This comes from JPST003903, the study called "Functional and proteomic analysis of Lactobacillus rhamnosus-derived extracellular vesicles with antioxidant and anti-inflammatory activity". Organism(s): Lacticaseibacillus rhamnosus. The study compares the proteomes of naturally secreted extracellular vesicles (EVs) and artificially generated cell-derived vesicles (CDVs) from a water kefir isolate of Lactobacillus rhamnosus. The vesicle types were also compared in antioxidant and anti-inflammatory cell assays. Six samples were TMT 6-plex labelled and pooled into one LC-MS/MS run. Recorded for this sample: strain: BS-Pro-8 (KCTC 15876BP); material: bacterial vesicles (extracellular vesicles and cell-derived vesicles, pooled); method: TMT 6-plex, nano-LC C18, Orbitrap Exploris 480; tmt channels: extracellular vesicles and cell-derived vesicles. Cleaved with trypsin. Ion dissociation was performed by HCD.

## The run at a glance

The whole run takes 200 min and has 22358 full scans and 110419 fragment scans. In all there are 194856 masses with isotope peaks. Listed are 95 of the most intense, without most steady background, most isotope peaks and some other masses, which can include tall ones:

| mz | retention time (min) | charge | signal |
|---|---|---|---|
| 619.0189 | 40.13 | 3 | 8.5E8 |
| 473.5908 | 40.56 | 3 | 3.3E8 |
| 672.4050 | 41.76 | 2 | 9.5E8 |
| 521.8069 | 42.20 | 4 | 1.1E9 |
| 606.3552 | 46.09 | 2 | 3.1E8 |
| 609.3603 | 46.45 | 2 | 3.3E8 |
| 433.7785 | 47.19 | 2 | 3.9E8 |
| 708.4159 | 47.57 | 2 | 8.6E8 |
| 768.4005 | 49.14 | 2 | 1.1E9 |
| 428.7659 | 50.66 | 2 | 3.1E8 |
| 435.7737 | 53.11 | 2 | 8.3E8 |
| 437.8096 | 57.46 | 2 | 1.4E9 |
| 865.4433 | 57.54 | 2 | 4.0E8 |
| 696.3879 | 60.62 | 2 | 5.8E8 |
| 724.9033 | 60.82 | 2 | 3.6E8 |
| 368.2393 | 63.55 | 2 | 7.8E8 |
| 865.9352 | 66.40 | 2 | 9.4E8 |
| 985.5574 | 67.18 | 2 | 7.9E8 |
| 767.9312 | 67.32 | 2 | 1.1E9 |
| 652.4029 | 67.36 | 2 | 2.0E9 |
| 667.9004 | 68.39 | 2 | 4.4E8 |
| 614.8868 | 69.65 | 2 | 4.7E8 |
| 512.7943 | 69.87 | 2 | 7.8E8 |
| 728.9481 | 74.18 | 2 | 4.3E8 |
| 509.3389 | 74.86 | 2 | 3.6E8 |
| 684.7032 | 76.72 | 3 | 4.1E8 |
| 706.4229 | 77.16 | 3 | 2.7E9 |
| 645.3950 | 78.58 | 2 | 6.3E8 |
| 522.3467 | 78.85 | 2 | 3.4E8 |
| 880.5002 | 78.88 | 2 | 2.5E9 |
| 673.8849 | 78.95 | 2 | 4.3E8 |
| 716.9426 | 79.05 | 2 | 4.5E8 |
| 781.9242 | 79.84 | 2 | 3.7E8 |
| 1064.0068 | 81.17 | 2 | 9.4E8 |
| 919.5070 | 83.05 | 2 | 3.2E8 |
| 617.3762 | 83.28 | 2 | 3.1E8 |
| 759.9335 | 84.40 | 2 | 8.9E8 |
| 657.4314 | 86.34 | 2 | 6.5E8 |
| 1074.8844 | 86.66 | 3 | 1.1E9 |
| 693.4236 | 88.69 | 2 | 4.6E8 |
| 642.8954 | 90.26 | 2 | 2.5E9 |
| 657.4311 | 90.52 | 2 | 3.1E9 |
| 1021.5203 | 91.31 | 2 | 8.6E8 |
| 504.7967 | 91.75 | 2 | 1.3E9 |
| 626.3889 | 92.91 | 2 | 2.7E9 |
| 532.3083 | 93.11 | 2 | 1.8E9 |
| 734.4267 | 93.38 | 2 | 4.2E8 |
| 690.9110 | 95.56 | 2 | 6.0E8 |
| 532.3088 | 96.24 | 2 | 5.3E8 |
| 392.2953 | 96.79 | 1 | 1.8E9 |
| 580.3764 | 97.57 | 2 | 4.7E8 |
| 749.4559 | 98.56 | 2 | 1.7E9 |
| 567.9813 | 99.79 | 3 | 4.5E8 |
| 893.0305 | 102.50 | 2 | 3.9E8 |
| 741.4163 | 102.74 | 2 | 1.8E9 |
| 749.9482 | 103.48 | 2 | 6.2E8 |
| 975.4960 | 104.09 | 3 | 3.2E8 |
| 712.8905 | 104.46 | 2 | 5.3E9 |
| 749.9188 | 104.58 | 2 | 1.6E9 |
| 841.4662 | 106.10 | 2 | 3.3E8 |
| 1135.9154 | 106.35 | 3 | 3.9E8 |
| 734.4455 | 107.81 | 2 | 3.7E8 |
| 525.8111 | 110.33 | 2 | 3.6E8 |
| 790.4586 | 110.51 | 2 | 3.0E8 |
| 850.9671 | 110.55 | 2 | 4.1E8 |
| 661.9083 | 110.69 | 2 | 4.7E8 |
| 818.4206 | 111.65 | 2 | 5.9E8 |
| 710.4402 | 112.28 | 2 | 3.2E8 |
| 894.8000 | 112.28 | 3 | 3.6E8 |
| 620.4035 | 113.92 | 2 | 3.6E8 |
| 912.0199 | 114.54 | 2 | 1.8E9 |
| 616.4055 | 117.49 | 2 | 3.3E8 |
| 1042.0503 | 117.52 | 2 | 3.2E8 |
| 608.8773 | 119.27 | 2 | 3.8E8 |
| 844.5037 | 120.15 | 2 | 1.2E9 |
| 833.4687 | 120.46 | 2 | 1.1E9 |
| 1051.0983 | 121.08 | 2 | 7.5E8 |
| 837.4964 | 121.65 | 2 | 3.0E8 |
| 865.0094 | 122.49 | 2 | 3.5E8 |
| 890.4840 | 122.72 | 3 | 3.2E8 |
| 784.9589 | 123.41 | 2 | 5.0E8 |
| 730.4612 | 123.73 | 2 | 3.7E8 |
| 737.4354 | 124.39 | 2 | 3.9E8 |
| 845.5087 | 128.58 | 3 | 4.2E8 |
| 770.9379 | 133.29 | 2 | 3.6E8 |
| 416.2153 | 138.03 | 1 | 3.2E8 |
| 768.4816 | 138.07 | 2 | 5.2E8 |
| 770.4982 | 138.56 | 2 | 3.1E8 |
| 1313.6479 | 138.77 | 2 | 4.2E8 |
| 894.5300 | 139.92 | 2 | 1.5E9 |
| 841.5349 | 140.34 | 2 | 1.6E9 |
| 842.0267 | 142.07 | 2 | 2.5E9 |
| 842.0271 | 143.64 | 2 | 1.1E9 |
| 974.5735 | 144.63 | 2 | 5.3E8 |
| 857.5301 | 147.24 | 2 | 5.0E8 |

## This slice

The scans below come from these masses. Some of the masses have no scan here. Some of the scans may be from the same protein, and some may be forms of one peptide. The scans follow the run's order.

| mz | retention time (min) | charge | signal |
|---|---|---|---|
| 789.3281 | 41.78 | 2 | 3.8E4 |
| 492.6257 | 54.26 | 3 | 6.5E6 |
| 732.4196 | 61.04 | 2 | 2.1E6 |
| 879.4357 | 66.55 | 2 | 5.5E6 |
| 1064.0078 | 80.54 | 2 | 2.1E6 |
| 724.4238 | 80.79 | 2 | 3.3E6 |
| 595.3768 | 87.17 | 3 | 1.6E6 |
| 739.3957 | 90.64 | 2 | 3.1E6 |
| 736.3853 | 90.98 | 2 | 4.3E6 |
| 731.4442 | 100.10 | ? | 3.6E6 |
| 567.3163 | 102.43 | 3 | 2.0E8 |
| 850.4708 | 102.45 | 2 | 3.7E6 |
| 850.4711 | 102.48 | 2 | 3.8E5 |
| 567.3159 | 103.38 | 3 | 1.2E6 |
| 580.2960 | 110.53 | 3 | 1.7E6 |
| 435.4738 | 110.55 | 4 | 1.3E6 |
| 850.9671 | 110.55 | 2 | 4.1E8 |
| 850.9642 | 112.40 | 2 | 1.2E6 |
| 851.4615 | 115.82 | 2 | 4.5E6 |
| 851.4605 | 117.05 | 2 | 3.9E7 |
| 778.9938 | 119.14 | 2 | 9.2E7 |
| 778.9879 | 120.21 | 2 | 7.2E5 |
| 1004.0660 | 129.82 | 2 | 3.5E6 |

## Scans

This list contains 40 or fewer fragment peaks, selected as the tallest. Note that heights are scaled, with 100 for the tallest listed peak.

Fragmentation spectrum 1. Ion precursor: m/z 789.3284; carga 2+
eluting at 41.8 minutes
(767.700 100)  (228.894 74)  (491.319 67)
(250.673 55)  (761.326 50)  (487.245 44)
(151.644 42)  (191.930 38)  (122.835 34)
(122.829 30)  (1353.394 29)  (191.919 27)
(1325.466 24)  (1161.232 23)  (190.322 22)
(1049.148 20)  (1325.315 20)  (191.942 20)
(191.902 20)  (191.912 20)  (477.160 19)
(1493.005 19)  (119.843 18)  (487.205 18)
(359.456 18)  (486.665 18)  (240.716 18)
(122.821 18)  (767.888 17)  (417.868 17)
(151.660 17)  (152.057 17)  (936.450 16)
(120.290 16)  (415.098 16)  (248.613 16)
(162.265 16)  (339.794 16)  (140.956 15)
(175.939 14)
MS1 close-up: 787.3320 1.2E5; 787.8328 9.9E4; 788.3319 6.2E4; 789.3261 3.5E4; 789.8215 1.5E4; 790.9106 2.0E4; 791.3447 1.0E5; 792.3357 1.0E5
Fragment assignments: nothing assigned
Assignment: no reliable match

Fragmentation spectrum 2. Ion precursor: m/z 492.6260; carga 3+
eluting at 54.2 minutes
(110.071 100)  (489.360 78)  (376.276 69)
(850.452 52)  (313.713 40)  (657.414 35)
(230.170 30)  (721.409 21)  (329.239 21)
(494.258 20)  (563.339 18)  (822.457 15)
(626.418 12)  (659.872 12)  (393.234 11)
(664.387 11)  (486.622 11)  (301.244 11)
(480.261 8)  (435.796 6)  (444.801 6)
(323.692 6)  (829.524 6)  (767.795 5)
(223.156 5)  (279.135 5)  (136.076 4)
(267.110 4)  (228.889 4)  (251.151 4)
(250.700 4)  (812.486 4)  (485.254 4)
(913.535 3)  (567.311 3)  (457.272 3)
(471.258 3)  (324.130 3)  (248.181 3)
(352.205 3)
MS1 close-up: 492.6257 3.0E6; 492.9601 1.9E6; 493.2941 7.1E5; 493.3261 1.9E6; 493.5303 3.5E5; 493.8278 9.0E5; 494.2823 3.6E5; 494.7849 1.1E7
Fragment assignments: 110.07 -> immonium H, 136.08 -> immonium Y, 223.16 -> int. HL-CO, 230.17 -> cleaved tag, 251.15 -> int. HL, 267.11 -> int. EH, 313.71 -> y3^2, 324.13 -> int. GEH, 376.28 -> y1, 393.23 -> b1, 457.27 -> y6^2, 485.25 -> b7-H2O^2, 486.62 -> precursor-H2O^3, 489.36 -> y2, 494.26 -> b7^2, 563.34 -> b3, 626.42 -> y3, 664.39 -> b4, 721.41 -> b5, 812.49 -> y5, 822.46 -> a6, 850.45 -> b6, 913.54 -> y6
Assignment: (+229.16)-YVATGEHLK(+229.16), 99%
From: Hydrolase (E6L36_03685, A0A508Z0M7)

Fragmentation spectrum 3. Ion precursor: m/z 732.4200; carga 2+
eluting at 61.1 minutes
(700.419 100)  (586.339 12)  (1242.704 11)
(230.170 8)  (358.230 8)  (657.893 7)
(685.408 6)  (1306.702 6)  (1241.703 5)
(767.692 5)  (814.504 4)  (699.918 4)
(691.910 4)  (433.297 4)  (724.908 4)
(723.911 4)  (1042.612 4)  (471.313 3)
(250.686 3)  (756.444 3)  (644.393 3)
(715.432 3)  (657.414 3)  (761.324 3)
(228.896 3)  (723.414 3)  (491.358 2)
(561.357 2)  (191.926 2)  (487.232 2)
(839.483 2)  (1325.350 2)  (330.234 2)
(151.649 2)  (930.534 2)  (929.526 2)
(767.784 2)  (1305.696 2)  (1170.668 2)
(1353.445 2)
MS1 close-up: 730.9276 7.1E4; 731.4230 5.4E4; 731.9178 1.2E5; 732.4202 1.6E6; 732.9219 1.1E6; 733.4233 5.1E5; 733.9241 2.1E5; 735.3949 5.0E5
Fragment assignments: 230.17 -> cleaved tag, 330.23 -> a1, 358.23 -> b1, 433.30 -> y2, 471.31 -> b2, 561.36 -> y3, 586.34 -> b3, 644.39 -> y4-CH4SO, 657.41 -> a4, 685.41 -> b4, 700.42 -> precursor-CH4SO^2, 715.43 -> y5-CH4SO, 723.41 -> precursor-H2O^2, 723.91 -> precursor-NH3^2, 756.44 -> b5, 814.50 -> y6-CH4SO, 839.48 -> b6-CH4SO, 929.53 -> y7-CH4SO, 930.53 -> y7-CH4SO M+1, 1042.61 -> y8-CH4SO
Assignment: (+229.16)-QLDVAM(+15.99)QGK(+229.16), 99%
From: Hydrolase (E6L36_03685, A0A508Z0M7)

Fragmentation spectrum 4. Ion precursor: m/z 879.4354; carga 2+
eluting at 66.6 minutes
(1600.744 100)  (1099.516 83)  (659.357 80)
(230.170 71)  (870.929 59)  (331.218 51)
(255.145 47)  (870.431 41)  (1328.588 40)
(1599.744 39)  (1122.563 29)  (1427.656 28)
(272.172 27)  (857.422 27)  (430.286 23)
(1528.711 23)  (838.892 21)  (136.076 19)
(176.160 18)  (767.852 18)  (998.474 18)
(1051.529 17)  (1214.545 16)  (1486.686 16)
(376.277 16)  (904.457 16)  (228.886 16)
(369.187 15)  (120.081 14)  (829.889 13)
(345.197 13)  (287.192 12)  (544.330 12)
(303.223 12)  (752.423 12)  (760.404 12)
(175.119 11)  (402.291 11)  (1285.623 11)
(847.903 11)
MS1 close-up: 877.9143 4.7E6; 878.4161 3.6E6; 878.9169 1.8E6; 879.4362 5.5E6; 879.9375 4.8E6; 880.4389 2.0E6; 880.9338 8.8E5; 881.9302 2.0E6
Fragment assignments: 120.08 -> immonium F, 136.08 -> immonium Y, 175.12 -> y1, 230.17 -> cleaved tag, 255.15 -> y2-NH3, 272.17 -> y2, 303.22 -> a1, 331.22 -> b1, 369.19 -> y3-NH3, 402.29 -> a2, 430.29 -> b2, 544.33 -> b3, 659.36 -> b4, 760.40 -> b5, 870.43 -> precursor-H2O^2, 870.93 -> precursor-NH3^2, 904.46 -> b7, 998.47 -> y9, 1051.53 -> b8, 1099.52 -> y10, 1122.56 -> b9, 1214.55 -> y11, 1285.62 -> b10, 1328.59 -> y12, 1427.66 -> y13
Assignment: (+229.16)-TVNDTGSFAYSNPR, 99%
From: Hydrolase (E6L36_03685, A0A508Z0M7)

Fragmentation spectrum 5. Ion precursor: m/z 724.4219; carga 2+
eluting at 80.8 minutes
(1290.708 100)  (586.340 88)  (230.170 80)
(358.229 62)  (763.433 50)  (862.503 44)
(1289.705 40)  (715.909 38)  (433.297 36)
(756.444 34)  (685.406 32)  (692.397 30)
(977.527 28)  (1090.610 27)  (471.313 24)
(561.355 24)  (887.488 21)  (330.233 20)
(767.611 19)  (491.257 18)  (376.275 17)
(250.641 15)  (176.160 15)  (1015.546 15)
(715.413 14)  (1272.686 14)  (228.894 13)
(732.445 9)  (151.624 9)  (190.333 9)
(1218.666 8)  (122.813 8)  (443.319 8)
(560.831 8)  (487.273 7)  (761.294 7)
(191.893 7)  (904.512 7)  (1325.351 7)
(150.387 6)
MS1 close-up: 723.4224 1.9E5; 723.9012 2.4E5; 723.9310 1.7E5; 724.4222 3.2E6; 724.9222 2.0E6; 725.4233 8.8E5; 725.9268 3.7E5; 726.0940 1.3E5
Compared with scan 3, this peptide measures about 16.00 Da lighter. The peaks in common include scan 3's b1, b2, b3, b4, b5, y2 and y3.
Fragment assignments: 230.17 -> cleaved tag, 330.23 -> a1, 358.23 -> b1, 376.28 -> y1, 433.30 -> y2, 443.32 -> a2, 471.31 -> b2, 561.36 -> y3, 586.34 -> b3, 685.41 -> b4, 692.40 -> y4, 715.41 -> precursor-H2O^2, 715.91 -> precursor-NH3^2, 756.44 -> b5, 763.43 -> y5, 862.50 -> y6, 887.49 -> b6, 977.53 -> y7, 1015.55 -> b7, 1090.61 -> y8
Assignment: (+229.16)-QLDVAMQGK(+229.16), 99%
From: Hydrolase (E6L36_03685, A0A508Z0M7)

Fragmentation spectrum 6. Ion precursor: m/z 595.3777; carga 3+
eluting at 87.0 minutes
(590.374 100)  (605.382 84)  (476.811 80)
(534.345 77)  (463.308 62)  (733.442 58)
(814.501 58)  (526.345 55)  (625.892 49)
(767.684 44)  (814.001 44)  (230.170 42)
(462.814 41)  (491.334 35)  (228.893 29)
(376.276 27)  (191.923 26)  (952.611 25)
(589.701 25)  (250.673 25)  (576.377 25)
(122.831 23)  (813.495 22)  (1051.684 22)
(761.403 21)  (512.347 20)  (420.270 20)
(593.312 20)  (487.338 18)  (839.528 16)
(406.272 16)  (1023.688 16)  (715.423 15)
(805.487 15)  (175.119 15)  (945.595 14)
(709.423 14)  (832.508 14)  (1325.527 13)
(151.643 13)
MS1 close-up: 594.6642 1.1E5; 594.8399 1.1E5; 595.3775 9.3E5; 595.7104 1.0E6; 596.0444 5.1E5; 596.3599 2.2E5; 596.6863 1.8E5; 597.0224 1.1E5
Fragment assignments: 230.17 -> cleaved tag, 376.28 -> y1, 420.27 -> b6^2, 463.31 -> y2, 476.81 -> b7^2, 526.35 -> b8^2, 534.35 -> y3, 589.70 -> precursor-NH3^3, 590.37 -> b9^2, 605.38 -> y4, 625.89 -> b10^2, 709.42 -> b5-NH3, 715.42 -> y5-H2O, 733.44 -> y5, 814.50 -> y6-H2O, 832.51 -> y6, 839.53 -> b6, 945.60 -> y7, 952.61 -> b7, 1023.69 -> a8, 1051.68 -> b8
Assignment: (+229.16)-ARPATLLVQAASK(+229.16), 99%
From: Phosphocarrier protein HPr (BWR10_08630, A0A0D6UD09)

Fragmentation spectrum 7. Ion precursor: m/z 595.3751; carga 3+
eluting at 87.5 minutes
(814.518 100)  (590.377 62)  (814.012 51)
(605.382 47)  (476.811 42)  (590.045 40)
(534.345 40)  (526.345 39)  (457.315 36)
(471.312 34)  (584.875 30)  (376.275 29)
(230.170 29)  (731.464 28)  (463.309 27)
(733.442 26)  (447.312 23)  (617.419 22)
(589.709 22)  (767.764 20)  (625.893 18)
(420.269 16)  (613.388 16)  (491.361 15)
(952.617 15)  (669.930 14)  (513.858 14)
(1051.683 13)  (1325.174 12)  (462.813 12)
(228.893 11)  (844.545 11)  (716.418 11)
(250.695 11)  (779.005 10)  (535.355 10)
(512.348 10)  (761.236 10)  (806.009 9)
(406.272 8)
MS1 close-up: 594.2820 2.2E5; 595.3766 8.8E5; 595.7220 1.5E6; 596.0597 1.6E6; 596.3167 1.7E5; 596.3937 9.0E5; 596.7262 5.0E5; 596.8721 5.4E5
The same precursor as scan 6. Shared peaks include that scan's b8^2, b9^2, b10^2, y1, y2, y3, y4 and y5.
Fragment assignments: 230.17 -> cleaved tag, 376.28 -> y1, 420.27 -> b6^2, 463.31 -> y2, 476.81 -> b7^2, 526.35 -> b8^2, 534.35 -> y3, 590.38 -> b9^2, 605.38 -> y4, 625.89 -> b10^2, 716.42 -> y5-NH3, 733.44 -> y5, 952.62 -> b7, 1051.68 -> b8
Assignment: (+229.16)-ARPATLLVQAASK(+229.16), 99%
From: Phosphocarrier protein HPr (BWR10_08630, A0A0D6UD09)

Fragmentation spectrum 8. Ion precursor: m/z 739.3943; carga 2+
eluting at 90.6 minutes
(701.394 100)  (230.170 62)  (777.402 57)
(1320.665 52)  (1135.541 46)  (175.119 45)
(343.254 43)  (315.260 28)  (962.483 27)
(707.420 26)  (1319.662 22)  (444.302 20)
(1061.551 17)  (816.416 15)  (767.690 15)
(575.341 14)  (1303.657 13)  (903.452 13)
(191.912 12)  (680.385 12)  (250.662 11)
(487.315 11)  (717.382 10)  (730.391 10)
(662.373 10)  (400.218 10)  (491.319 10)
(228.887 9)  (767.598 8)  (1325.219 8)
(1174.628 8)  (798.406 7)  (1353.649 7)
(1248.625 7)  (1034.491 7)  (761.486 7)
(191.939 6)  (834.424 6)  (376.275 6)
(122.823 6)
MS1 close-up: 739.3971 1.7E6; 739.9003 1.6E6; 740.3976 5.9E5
Fragment assignments: 175.12 -> y1, 230.17 -> cleaved tag, 315.26 -> a1, 343.25 -> b1, 400.22 -> y3-NH3, 444.30 -> b2, 575.34 -> b3, 662.37 -> b4, 701.39 -> y6, 730.39 -> precursor-H2O^2, 777.40 -> b5, 798.41 -> y7-H2O, 816.42 -> y7, 834.42 -> b6, 903.45 -> y8, 962.48 -> b7, 1034.49 -> y9, 1061.55 -> b8, 1135.54 -> y10, 1174.63 -> b9
Assignment: (+229.16)-ITMSN(+0.98)GQVLER, 99%
From: Hydrolase (E6L36_03685, A0A508Z0M7)

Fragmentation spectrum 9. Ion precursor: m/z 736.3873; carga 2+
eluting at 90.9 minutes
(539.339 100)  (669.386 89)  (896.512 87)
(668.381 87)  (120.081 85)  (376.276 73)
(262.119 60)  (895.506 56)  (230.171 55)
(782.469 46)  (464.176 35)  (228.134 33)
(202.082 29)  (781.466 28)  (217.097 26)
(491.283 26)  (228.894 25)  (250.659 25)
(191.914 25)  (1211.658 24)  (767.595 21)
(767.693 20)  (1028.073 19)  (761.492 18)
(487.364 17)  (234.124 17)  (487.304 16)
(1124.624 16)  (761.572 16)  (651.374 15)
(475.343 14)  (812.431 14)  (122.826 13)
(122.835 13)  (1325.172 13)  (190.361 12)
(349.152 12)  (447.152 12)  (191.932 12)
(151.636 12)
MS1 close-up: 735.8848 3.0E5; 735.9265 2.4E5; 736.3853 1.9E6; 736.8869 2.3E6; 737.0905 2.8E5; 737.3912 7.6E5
Fragment assignments: 120.08 -> immonium F, 202.08 -> int. NS, 228.13 -> int. IN, 230.17 -> cleaved tag, 234.12 -> a2, 262.12 -> b2, 349.15 -> b3, 376.28 -> y1, 447.15 -> b4-NH3, 464.18 -> b4, 539.34 -> y2, 668.38 -> y3, 781.47 -> y4, 895.51 -> y5
Assignment: FNSDINLEYK(+229.16), 99%
From: Phosphocarrier protein HPr (BWR10_08630, A0A0D6UD09)

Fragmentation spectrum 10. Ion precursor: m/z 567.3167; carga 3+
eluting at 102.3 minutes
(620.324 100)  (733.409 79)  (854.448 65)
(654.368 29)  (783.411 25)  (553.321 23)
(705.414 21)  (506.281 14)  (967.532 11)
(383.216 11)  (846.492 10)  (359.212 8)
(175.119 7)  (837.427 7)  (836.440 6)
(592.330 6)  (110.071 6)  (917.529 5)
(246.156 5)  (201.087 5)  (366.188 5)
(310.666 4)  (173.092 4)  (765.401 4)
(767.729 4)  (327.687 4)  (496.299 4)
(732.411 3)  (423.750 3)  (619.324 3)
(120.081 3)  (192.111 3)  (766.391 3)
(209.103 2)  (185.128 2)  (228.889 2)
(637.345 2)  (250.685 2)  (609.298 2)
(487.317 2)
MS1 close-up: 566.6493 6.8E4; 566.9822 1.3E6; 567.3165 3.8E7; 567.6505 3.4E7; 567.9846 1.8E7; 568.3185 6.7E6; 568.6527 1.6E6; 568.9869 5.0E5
Fragment assignments: 110.07 -> immonium H, 120.08 -> immonium F, 173.09 -> int. AE-CO, 175.12 -> y1, 185.13 -> int. IA, 192.11 -> y3^2, 201.09 -> int. AE, 209.10 -> int. HA, 246.16 -> y2, 327.69 -> y6^2, 359.21 -> b1, 366.19 -> y3-NH3, 383.22 -> y3, 496.30 -> y4, 506.28 -> b2, 553.32 -> y5, 592.33 -> a3, 620.32 -> b3, 637.35 -> y6-NH3, 654.37 -> y6, 705.41 -> a4, 733.41 -> b4, 765.40 -> y7-H2O, 766.39 -> y7-NH3, 783.41 -> y7, 836.44 -> y8-H2O, 837.43 -> y8-NH3, 846.49 -> b5, 854.45 -> y8, 917.53 -> b6, 967.53 -> y9
Assignment: (+229.16)-EFNIIAETGIHAR, 99%
From: Phosphocarrier protein HPr (BWR10_08630, A0A0D6UD09)

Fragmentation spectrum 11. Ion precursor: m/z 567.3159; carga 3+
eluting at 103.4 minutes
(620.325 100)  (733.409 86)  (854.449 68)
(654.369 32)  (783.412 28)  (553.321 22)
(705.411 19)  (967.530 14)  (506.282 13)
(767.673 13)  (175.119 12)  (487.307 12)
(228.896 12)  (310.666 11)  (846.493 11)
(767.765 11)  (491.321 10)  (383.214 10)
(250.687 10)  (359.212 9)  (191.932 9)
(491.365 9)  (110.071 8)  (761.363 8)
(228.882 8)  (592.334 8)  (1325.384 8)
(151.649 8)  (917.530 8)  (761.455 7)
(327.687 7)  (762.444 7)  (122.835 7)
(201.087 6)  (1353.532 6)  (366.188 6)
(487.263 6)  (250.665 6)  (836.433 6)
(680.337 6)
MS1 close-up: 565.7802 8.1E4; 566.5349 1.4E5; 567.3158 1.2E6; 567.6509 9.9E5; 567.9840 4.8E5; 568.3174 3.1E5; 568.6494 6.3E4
The same precursor as scan 10. The peaks in common include scan 10's y1, y3, y5, y6, y6^2, y7, y8 and y9.
Fragment assignments: 110.07 -> immonium H, 175.12 -> y1, 201.09 -> int. AE, 327.69 -> y6^2, 359.21 -> b1, 366.19 -> y3-NH3, 383.21 -> y3, 506.28 -> b2, 553.32 -> y5, 592.33 -> a3, 620.33 -> b3, 654.37 -> y6, 705.41 -> a4, 733.41 -> b4, 783.41 -> y7, 836.43 -> y8-H2O, 846.49 -> b5, 854.45 -> y8, 917.53 -> b6, 967.53 -> y9
Assignment: (+229.16)-EFNIIAETGIHAR, 99%
From: Phosphocarrier protein HPr (BWR10_08630, A0A0D6UD09)

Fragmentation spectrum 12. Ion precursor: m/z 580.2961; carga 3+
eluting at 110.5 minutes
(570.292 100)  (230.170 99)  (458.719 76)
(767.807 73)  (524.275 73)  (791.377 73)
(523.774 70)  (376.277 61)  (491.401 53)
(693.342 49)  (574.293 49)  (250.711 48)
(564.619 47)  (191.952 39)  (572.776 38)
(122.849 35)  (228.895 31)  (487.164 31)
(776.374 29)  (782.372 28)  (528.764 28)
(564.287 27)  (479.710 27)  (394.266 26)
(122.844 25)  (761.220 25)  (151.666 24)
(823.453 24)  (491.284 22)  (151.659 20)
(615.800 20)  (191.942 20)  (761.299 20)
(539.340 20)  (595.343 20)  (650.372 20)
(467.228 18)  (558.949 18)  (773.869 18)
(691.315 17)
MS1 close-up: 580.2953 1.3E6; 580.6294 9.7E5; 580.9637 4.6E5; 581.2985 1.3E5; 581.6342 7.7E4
Fragment assignments: 230.17 -> cleaved tag, 376.28 -> y1, 458.72 -> y5-NH3^2, 467.23 -> y5^2, 491.28 -> b2, 523.77 -> y6^2, 524.28 -> y6^2 M+1, 539.34 -> y2, 572.78 -> y7-NH3^2, 574.29 -> precursor-H2O^3, 615.80 -> y8-H2O^2, 693.34 -> b4
Assignment: (+229.16)-FNSDINLEYK(+229.16) plus a calcium ion in place of two protons (+37.947 Da), site not determined, 90%
From: Phosphocarrier protein HPr (BWR10_08630, A0A0D6UD09)

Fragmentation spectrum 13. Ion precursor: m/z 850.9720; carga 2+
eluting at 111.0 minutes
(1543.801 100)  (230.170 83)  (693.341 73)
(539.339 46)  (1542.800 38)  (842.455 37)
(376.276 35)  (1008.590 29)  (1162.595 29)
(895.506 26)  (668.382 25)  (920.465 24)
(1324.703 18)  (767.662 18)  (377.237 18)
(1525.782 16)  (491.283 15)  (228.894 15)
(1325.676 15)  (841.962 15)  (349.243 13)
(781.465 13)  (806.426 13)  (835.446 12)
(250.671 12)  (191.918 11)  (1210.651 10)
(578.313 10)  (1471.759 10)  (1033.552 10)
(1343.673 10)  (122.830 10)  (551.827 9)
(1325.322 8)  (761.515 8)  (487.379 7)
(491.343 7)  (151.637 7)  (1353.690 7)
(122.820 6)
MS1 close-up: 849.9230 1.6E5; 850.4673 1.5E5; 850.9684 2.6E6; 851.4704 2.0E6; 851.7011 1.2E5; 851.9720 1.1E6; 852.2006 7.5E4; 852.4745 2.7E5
Against scan 9, this peptide measures about 229.17 Da heavier. The peaks in common include scan 9's y1, y2, y3, y4 and y5. Moved by the same mass: that scan's b2 to 491.28, b3 to 578.31, b4 to 693.34.
Fragment assignments: 230.17 -> cleaved tag, 349.24 -> a1, 376.28 -> y1, 377.24 -> b1, 491.28 -> b2, 539.34 -> y2, 578.31 -> b3, 668.38 -> y3, 693.34 -> b4, 781.47 -> y4, 806.43 -> b5, 841.96 -> precursor-H2O^2, 842.46 -> precursor-NH3^2, 895.51 -> y5, 920.47 -> b6, 1008.59 -> y6, 1033.55 -> b7, 1162.60 -> b8, 1210.65 -> y8, 1324.70 -> y9
Assignment: (+229.16)-FNSDINLEYK(+229.16), 99%
From: Phosphocarrier protein HPr (BWR10_08630, A0A0D6UD09)

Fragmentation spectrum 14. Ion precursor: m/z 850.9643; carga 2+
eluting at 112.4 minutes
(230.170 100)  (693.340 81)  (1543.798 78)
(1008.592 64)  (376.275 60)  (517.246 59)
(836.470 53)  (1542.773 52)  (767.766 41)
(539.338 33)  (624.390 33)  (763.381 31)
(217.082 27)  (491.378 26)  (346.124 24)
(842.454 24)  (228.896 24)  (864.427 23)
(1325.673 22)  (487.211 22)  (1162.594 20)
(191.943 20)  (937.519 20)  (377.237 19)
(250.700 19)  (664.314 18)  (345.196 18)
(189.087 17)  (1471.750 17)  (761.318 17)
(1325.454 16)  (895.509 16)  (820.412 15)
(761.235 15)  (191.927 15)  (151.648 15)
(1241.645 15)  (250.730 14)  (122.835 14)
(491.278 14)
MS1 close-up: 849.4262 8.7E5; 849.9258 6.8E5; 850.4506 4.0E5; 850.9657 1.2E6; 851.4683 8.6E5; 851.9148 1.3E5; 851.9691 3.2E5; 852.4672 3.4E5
Same precursor as scan 13. Shared peaks include scan 13's b1, b2, b4, b8, y1, y2, y5 and y6.
Fragment assignments: 230.17 -> cleaved tag, 376.28 -> y1, 377.24 -> b1, 491.28 -> b2, 539.34 -> y2, 693.34 -> b4, 842.45 -> precursor-NH3^2, 895.51 -> y5, 1008.59 -> y6, 1162.59 -> b8
Assignment: (+229.16)-FNSDINLEYK(+229.16), 99%
From: Phosphocarrier protein HPr (BWR10_08630, A0A0D6UD09)

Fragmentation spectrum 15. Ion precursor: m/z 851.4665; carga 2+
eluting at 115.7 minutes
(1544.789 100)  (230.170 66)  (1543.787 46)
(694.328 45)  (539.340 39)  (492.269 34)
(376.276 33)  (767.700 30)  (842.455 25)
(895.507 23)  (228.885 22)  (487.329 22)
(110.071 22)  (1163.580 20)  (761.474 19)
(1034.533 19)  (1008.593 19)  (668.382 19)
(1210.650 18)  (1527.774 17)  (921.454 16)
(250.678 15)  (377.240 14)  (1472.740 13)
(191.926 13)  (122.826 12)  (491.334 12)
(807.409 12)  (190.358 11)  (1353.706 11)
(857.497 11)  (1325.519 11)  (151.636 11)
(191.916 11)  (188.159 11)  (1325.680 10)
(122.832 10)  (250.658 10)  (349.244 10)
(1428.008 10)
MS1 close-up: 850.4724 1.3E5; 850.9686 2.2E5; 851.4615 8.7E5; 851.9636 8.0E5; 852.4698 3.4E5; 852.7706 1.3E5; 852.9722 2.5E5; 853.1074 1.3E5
Compared with scan 13, the neutral mass is about 0.99 Da heavier. Shared peaks include scan 13's b1, y1, y2, y3, y5, y6 and y8. Shifted by that mass: that scan's b2 to 492.27, b4 to 694.33, b5 to 807.41, b6 to 921.45, b7 to 1034.53.
Fragment assignments: 230.17 -> cleaved tag, 349.24 -> a1, 376.28 -> y1, 377.24 -> b1, 492.27 -> b2, 539.34 -> y2, 668.38 -> y3, 694.33 -> b4, 807.41 -> b5, 842.46 -> precursor-H2O^2, 895.51 -> y5, 921.45 -> b6, 1008.59 -> y6, 1034.53 -> b7, 1163.58 -> b8, 1210.65 -> y8, 1325.68 -> y9
Assignment: (+229.16)-FN(+0.98)SDINLEYK(+229.16), 90%
From: Phosphocarrier protein HPr (BWR10_08630, A0A0D6UD09)

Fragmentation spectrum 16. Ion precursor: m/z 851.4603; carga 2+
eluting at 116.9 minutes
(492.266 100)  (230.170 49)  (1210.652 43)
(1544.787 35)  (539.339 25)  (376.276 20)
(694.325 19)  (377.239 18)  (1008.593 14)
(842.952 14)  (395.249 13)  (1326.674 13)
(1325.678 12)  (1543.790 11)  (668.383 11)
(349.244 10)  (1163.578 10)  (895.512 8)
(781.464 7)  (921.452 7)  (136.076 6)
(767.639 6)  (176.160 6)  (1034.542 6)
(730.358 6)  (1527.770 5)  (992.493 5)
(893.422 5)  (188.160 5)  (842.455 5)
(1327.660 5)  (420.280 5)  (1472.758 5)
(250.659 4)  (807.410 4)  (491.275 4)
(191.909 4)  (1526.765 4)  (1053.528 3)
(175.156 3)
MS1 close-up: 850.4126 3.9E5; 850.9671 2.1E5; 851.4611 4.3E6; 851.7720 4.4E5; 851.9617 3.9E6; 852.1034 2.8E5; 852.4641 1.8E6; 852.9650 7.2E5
Same precursor as scan 15. Shared peaks include scan 15's b8, y1, y2, y3, y5, y6, y8 and y9.
Fragment assignments: 136.08 -> immonium Y, 230.17 -> cleaved tag, 349.24 -> a1, 376.28 -> y1, 377.24 -> b1, 492.27 -> b2, 539.34 -> y2, 668.38 -> y3, 694.33 -> b4, 781.46 -> y4, 807.41 -> b5, 842.46 -> precursor-H2O^2, 842.95 -> precursor-NH3^2, 895.51 -> y5, 921.45 -> b6, 1008.59 -> y6, 1034.54 -> b7, 1163.58 -> b8, 1210.65 -> y8, 1325.68 -> y9, 1326.67 -> y9 M+1
Assignment: (+229.16)-FN(+0.98)SDINLEYK(+229.16), 99%
From: Phosphocarrier protein HPr (BWR10_08630, A0A0D6UD09)

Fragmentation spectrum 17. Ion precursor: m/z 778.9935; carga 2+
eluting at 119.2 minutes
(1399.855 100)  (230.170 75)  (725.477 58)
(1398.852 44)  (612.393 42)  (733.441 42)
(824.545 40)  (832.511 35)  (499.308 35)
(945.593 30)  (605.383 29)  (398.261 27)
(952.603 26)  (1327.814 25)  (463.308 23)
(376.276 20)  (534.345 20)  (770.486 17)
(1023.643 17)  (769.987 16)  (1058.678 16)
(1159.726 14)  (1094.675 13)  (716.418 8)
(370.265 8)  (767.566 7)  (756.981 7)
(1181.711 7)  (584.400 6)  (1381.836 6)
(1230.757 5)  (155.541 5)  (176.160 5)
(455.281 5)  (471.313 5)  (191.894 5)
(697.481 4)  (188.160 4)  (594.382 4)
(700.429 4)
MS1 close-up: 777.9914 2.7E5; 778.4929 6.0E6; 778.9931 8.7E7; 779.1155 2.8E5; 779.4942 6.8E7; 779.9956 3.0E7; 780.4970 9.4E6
Against scan 7, the neutral mass is about 227.13 Da lighter. The peaks in common include scan 7's y1, y2, y3, y4 and y5. Shifted by that mass: that scan's b7 to 725.48 (b5 here), b8 to 824.55 (b6 here).
Fragment assignments: 230.17 -> cleaved tag, 370.27 -> a2, 376.28 -> y1, 398.26 -> b2, 463.31 -> y2, 471.31 -> a3, 499.31 -> b3, 534.35 -> y3, 584.40 -> a4, 594.38 -> b4-H2O, 605.38 -> y4, 612.39 -> b4, 697.48 -> a5, 716.42 -> y5-NH3, 725.48 -> b5, 733.44 -> y5, 769.99 -> precursor-H2O^2, 770.49 -> precursor-NH3^2, 824.55 -> b6, 832.51 -> y6, 945.59 -> y7, 952.60 -> b7, 1023.64 -> b8, 1058.68 -> y8, 1094.68 -> b9, 1159.73 -> y9, 1181.71 -> b10, 1230.76 -> y10
Assignment: (+229.16)-PATLLVQAASK(+229.16), 99%
From: Phosphocarrier protein HPr (BWR10_08630, A0A0D6UD09)

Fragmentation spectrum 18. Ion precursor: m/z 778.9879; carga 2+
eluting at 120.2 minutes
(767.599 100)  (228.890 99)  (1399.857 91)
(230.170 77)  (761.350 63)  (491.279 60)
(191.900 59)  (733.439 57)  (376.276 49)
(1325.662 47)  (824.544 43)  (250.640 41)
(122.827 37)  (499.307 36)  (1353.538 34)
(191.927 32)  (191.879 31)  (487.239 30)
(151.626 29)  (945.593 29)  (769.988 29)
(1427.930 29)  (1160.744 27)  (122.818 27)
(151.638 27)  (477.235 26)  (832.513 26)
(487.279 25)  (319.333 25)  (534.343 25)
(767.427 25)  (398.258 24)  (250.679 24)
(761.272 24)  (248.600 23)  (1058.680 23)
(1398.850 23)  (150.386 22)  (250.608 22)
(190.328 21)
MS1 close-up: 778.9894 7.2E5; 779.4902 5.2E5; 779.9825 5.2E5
Same precursor as scan 17. The peaks in common include scan 17's b3, b6, y1, y3, y5, y6, y7 and y8.
Fragment assignments: 230.17 -> cleaved tag, 376.28 -> y1, 398.26 -> b2, 499.31 -> b3, 534.34 -> y3, 733.44 -> y5, 769.99 -> precursor-H2O^2, 824.54 -> b6, 832.51 -> y6, 945.59 -> y7, 1058.68 -> y8
Assignment: (+229.16)-PATLLVQAASK(+229.16), 90%
From: Phosphocarrier protein HPr (BWR10_08630, A0A0D6UD09)

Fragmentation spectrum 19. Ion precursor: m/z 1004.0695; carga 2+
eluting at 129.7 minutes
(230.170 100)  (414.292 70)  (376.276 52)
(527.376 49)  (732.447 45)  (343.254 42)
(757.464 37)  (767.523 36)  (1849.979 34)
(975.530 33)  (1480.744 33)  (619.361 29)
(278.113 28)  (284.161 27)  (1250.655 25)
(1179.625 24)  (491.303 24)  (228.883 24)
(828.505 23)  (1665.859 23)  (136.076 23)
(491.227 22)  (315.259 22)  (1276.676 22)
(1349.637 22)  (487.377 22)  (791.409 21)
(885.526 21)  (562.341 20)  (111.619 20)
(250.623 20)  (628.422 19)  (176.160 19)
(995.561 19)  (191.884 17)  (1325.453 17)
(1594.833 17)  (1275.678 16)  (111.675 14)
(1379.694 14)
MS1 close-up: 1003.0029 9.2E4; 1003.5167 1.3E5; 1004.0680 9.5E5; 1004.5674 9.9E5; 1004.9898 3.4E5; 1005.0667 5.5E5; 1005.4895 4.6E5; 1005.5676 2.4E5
Fragment assignments: 230.17 -> cleaved tag, 315.26 -> a1, 343.25 -> b1, 376.28 -> y1, 414.29 -> b2, 527.38 -> b3, 628.42 -> b4, 995.56 -> precursor-NH3^2
Assignment: (+229.16)-LALTM(+15.99)EVANRSAEK(+229.16), 85% or none of these, 15%
From: AntA/AntB antirepressor family protein (HWN39_13580, A0A7Y7UJU6)

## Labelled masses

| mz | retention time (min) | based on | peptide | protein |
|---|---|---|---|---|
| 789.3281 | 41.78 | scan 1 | unassigned | - |
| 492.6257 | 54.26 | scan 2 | (+229.16)-YVATGEHLK(+229.16) | Hydrolase (A0A508Z0M7) |
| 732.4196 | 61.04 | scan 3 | (+229.16)-QLDVAM(+15.99)QGK(+229.16) | Hydrolase (A0A508Z0M7) |
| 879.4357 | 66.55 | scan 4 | (+229.16)-TVNDTGSFAYSNPR | Hydrolase (A0A508Z0M7) |
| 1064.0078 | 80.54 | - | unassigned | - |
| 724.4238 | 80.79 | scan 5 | (+229.16)-QLDVAMQGK(+229.16) | Hydrolase (A0A508Z0M7) |
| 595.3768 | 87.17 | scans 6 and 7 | (+229.16)-ARPATLLVQAASK(+229.16) | Phosphocarrier protein HPr (A0A0D6UD09) |
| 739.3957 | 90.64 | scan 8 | (+229.16)-ITMSN(+0.98)GQVLER | Hydrolase (A0A508Z0M7) |
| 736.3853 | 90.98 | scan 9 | FNSDINLEYK(+229.16) | Phosphocarrier protein HPr (A0A0D6UD09) |
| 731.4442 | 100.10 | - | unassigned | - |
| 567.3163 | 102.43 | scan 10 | (+229.16)-EFNIIAETGIHAR | Phosphocarrier protein HPr (A0A0D6UD09) |
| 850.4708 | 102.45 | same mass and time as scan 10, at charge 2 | (+229.16)-EFNIIAETGIHAR | Phosphocarrier protein HPr (A0A0D6UD09) |
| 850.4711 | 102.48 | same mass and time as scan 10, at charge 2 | (+229.16)-EFNIIAETGIHAR | Phosphocarrier protein HPr (A0A0D6UD09) |
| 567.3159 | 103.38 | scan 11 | (+229.16)-EFNIIAETGIHAR | Phosphocarrier protein HPr (A0A0D6UD09) |
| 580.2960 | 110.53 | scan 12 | (+229.16)-FNSDINLEYK(+229.16) plus a calcium ion in place of two protons (+37.947 Da), site not determined | Phosphocarrier protein HPr (A0A0D6UD09) |
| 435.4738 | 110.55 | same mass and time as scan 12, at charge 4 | (+229.16)-FNSDINLEYK(+229.16) plus a calcium ion in place of two protons (+37.947 Da), site not determined | Phosphocarrier protein HPr (A0A0D6UD09) |
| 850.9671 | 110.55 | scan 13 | (+229.16)-FNSDINLEYK(+229.16) | Phosphocarrier protein HPr (A0A0D6UD09) |
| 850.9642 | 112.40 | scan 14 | (+229.16)-FNSDINLEYK(+229.16) | Phosphocarrier protein HPr (A0A0D6UD09) |
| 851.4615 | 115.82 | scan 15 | (+229.16)-FN(+0.98)SDINLEYK(+229.16) | Phosphocarrier protein HPr (A0A0D6UD09) |
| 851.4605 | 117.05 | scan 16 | (+229.16)-FN(+0.98)SDINLEYK(+229.16) | Phosphocarrier protein HPr (A0A0D6UD09) |
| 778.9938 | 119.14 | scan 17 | (+229.16)-PATLLVQAASK(+229.16) | Phosphocarrier protein HPr (A0A0D6UD09) |
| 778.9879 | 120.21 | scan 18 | (+229.16)-PATLLVQAASK(+229.16) | Phosphocarrier protein HPr (A0A0D6UD09) |
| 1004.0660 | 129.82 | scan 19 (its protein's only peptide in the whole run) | (+229.16)-LALTM(+15.99)EVANRSAEK(+229.16) | AntA/AntB antirepressor family protein (A0A7Y7UJU6) (rests on one peptide) |

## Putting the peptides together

- Scans 2, 3, 4, 5 and 8: 4 peptides of Hydrolase (E6L36_03685, A0A508Z0M7). These scans cover residues 71-79 and 283-316 of its 332 residues.
- Scans 6, 7, 9, 10, 11, 12, 13, 14, 15, 16, 17 and 18: 4 peptides of Phosphocarrier protein HPr (BWR10_08630, A0A0D6UD09). These scans cover residues 5-38 of its 88 residues.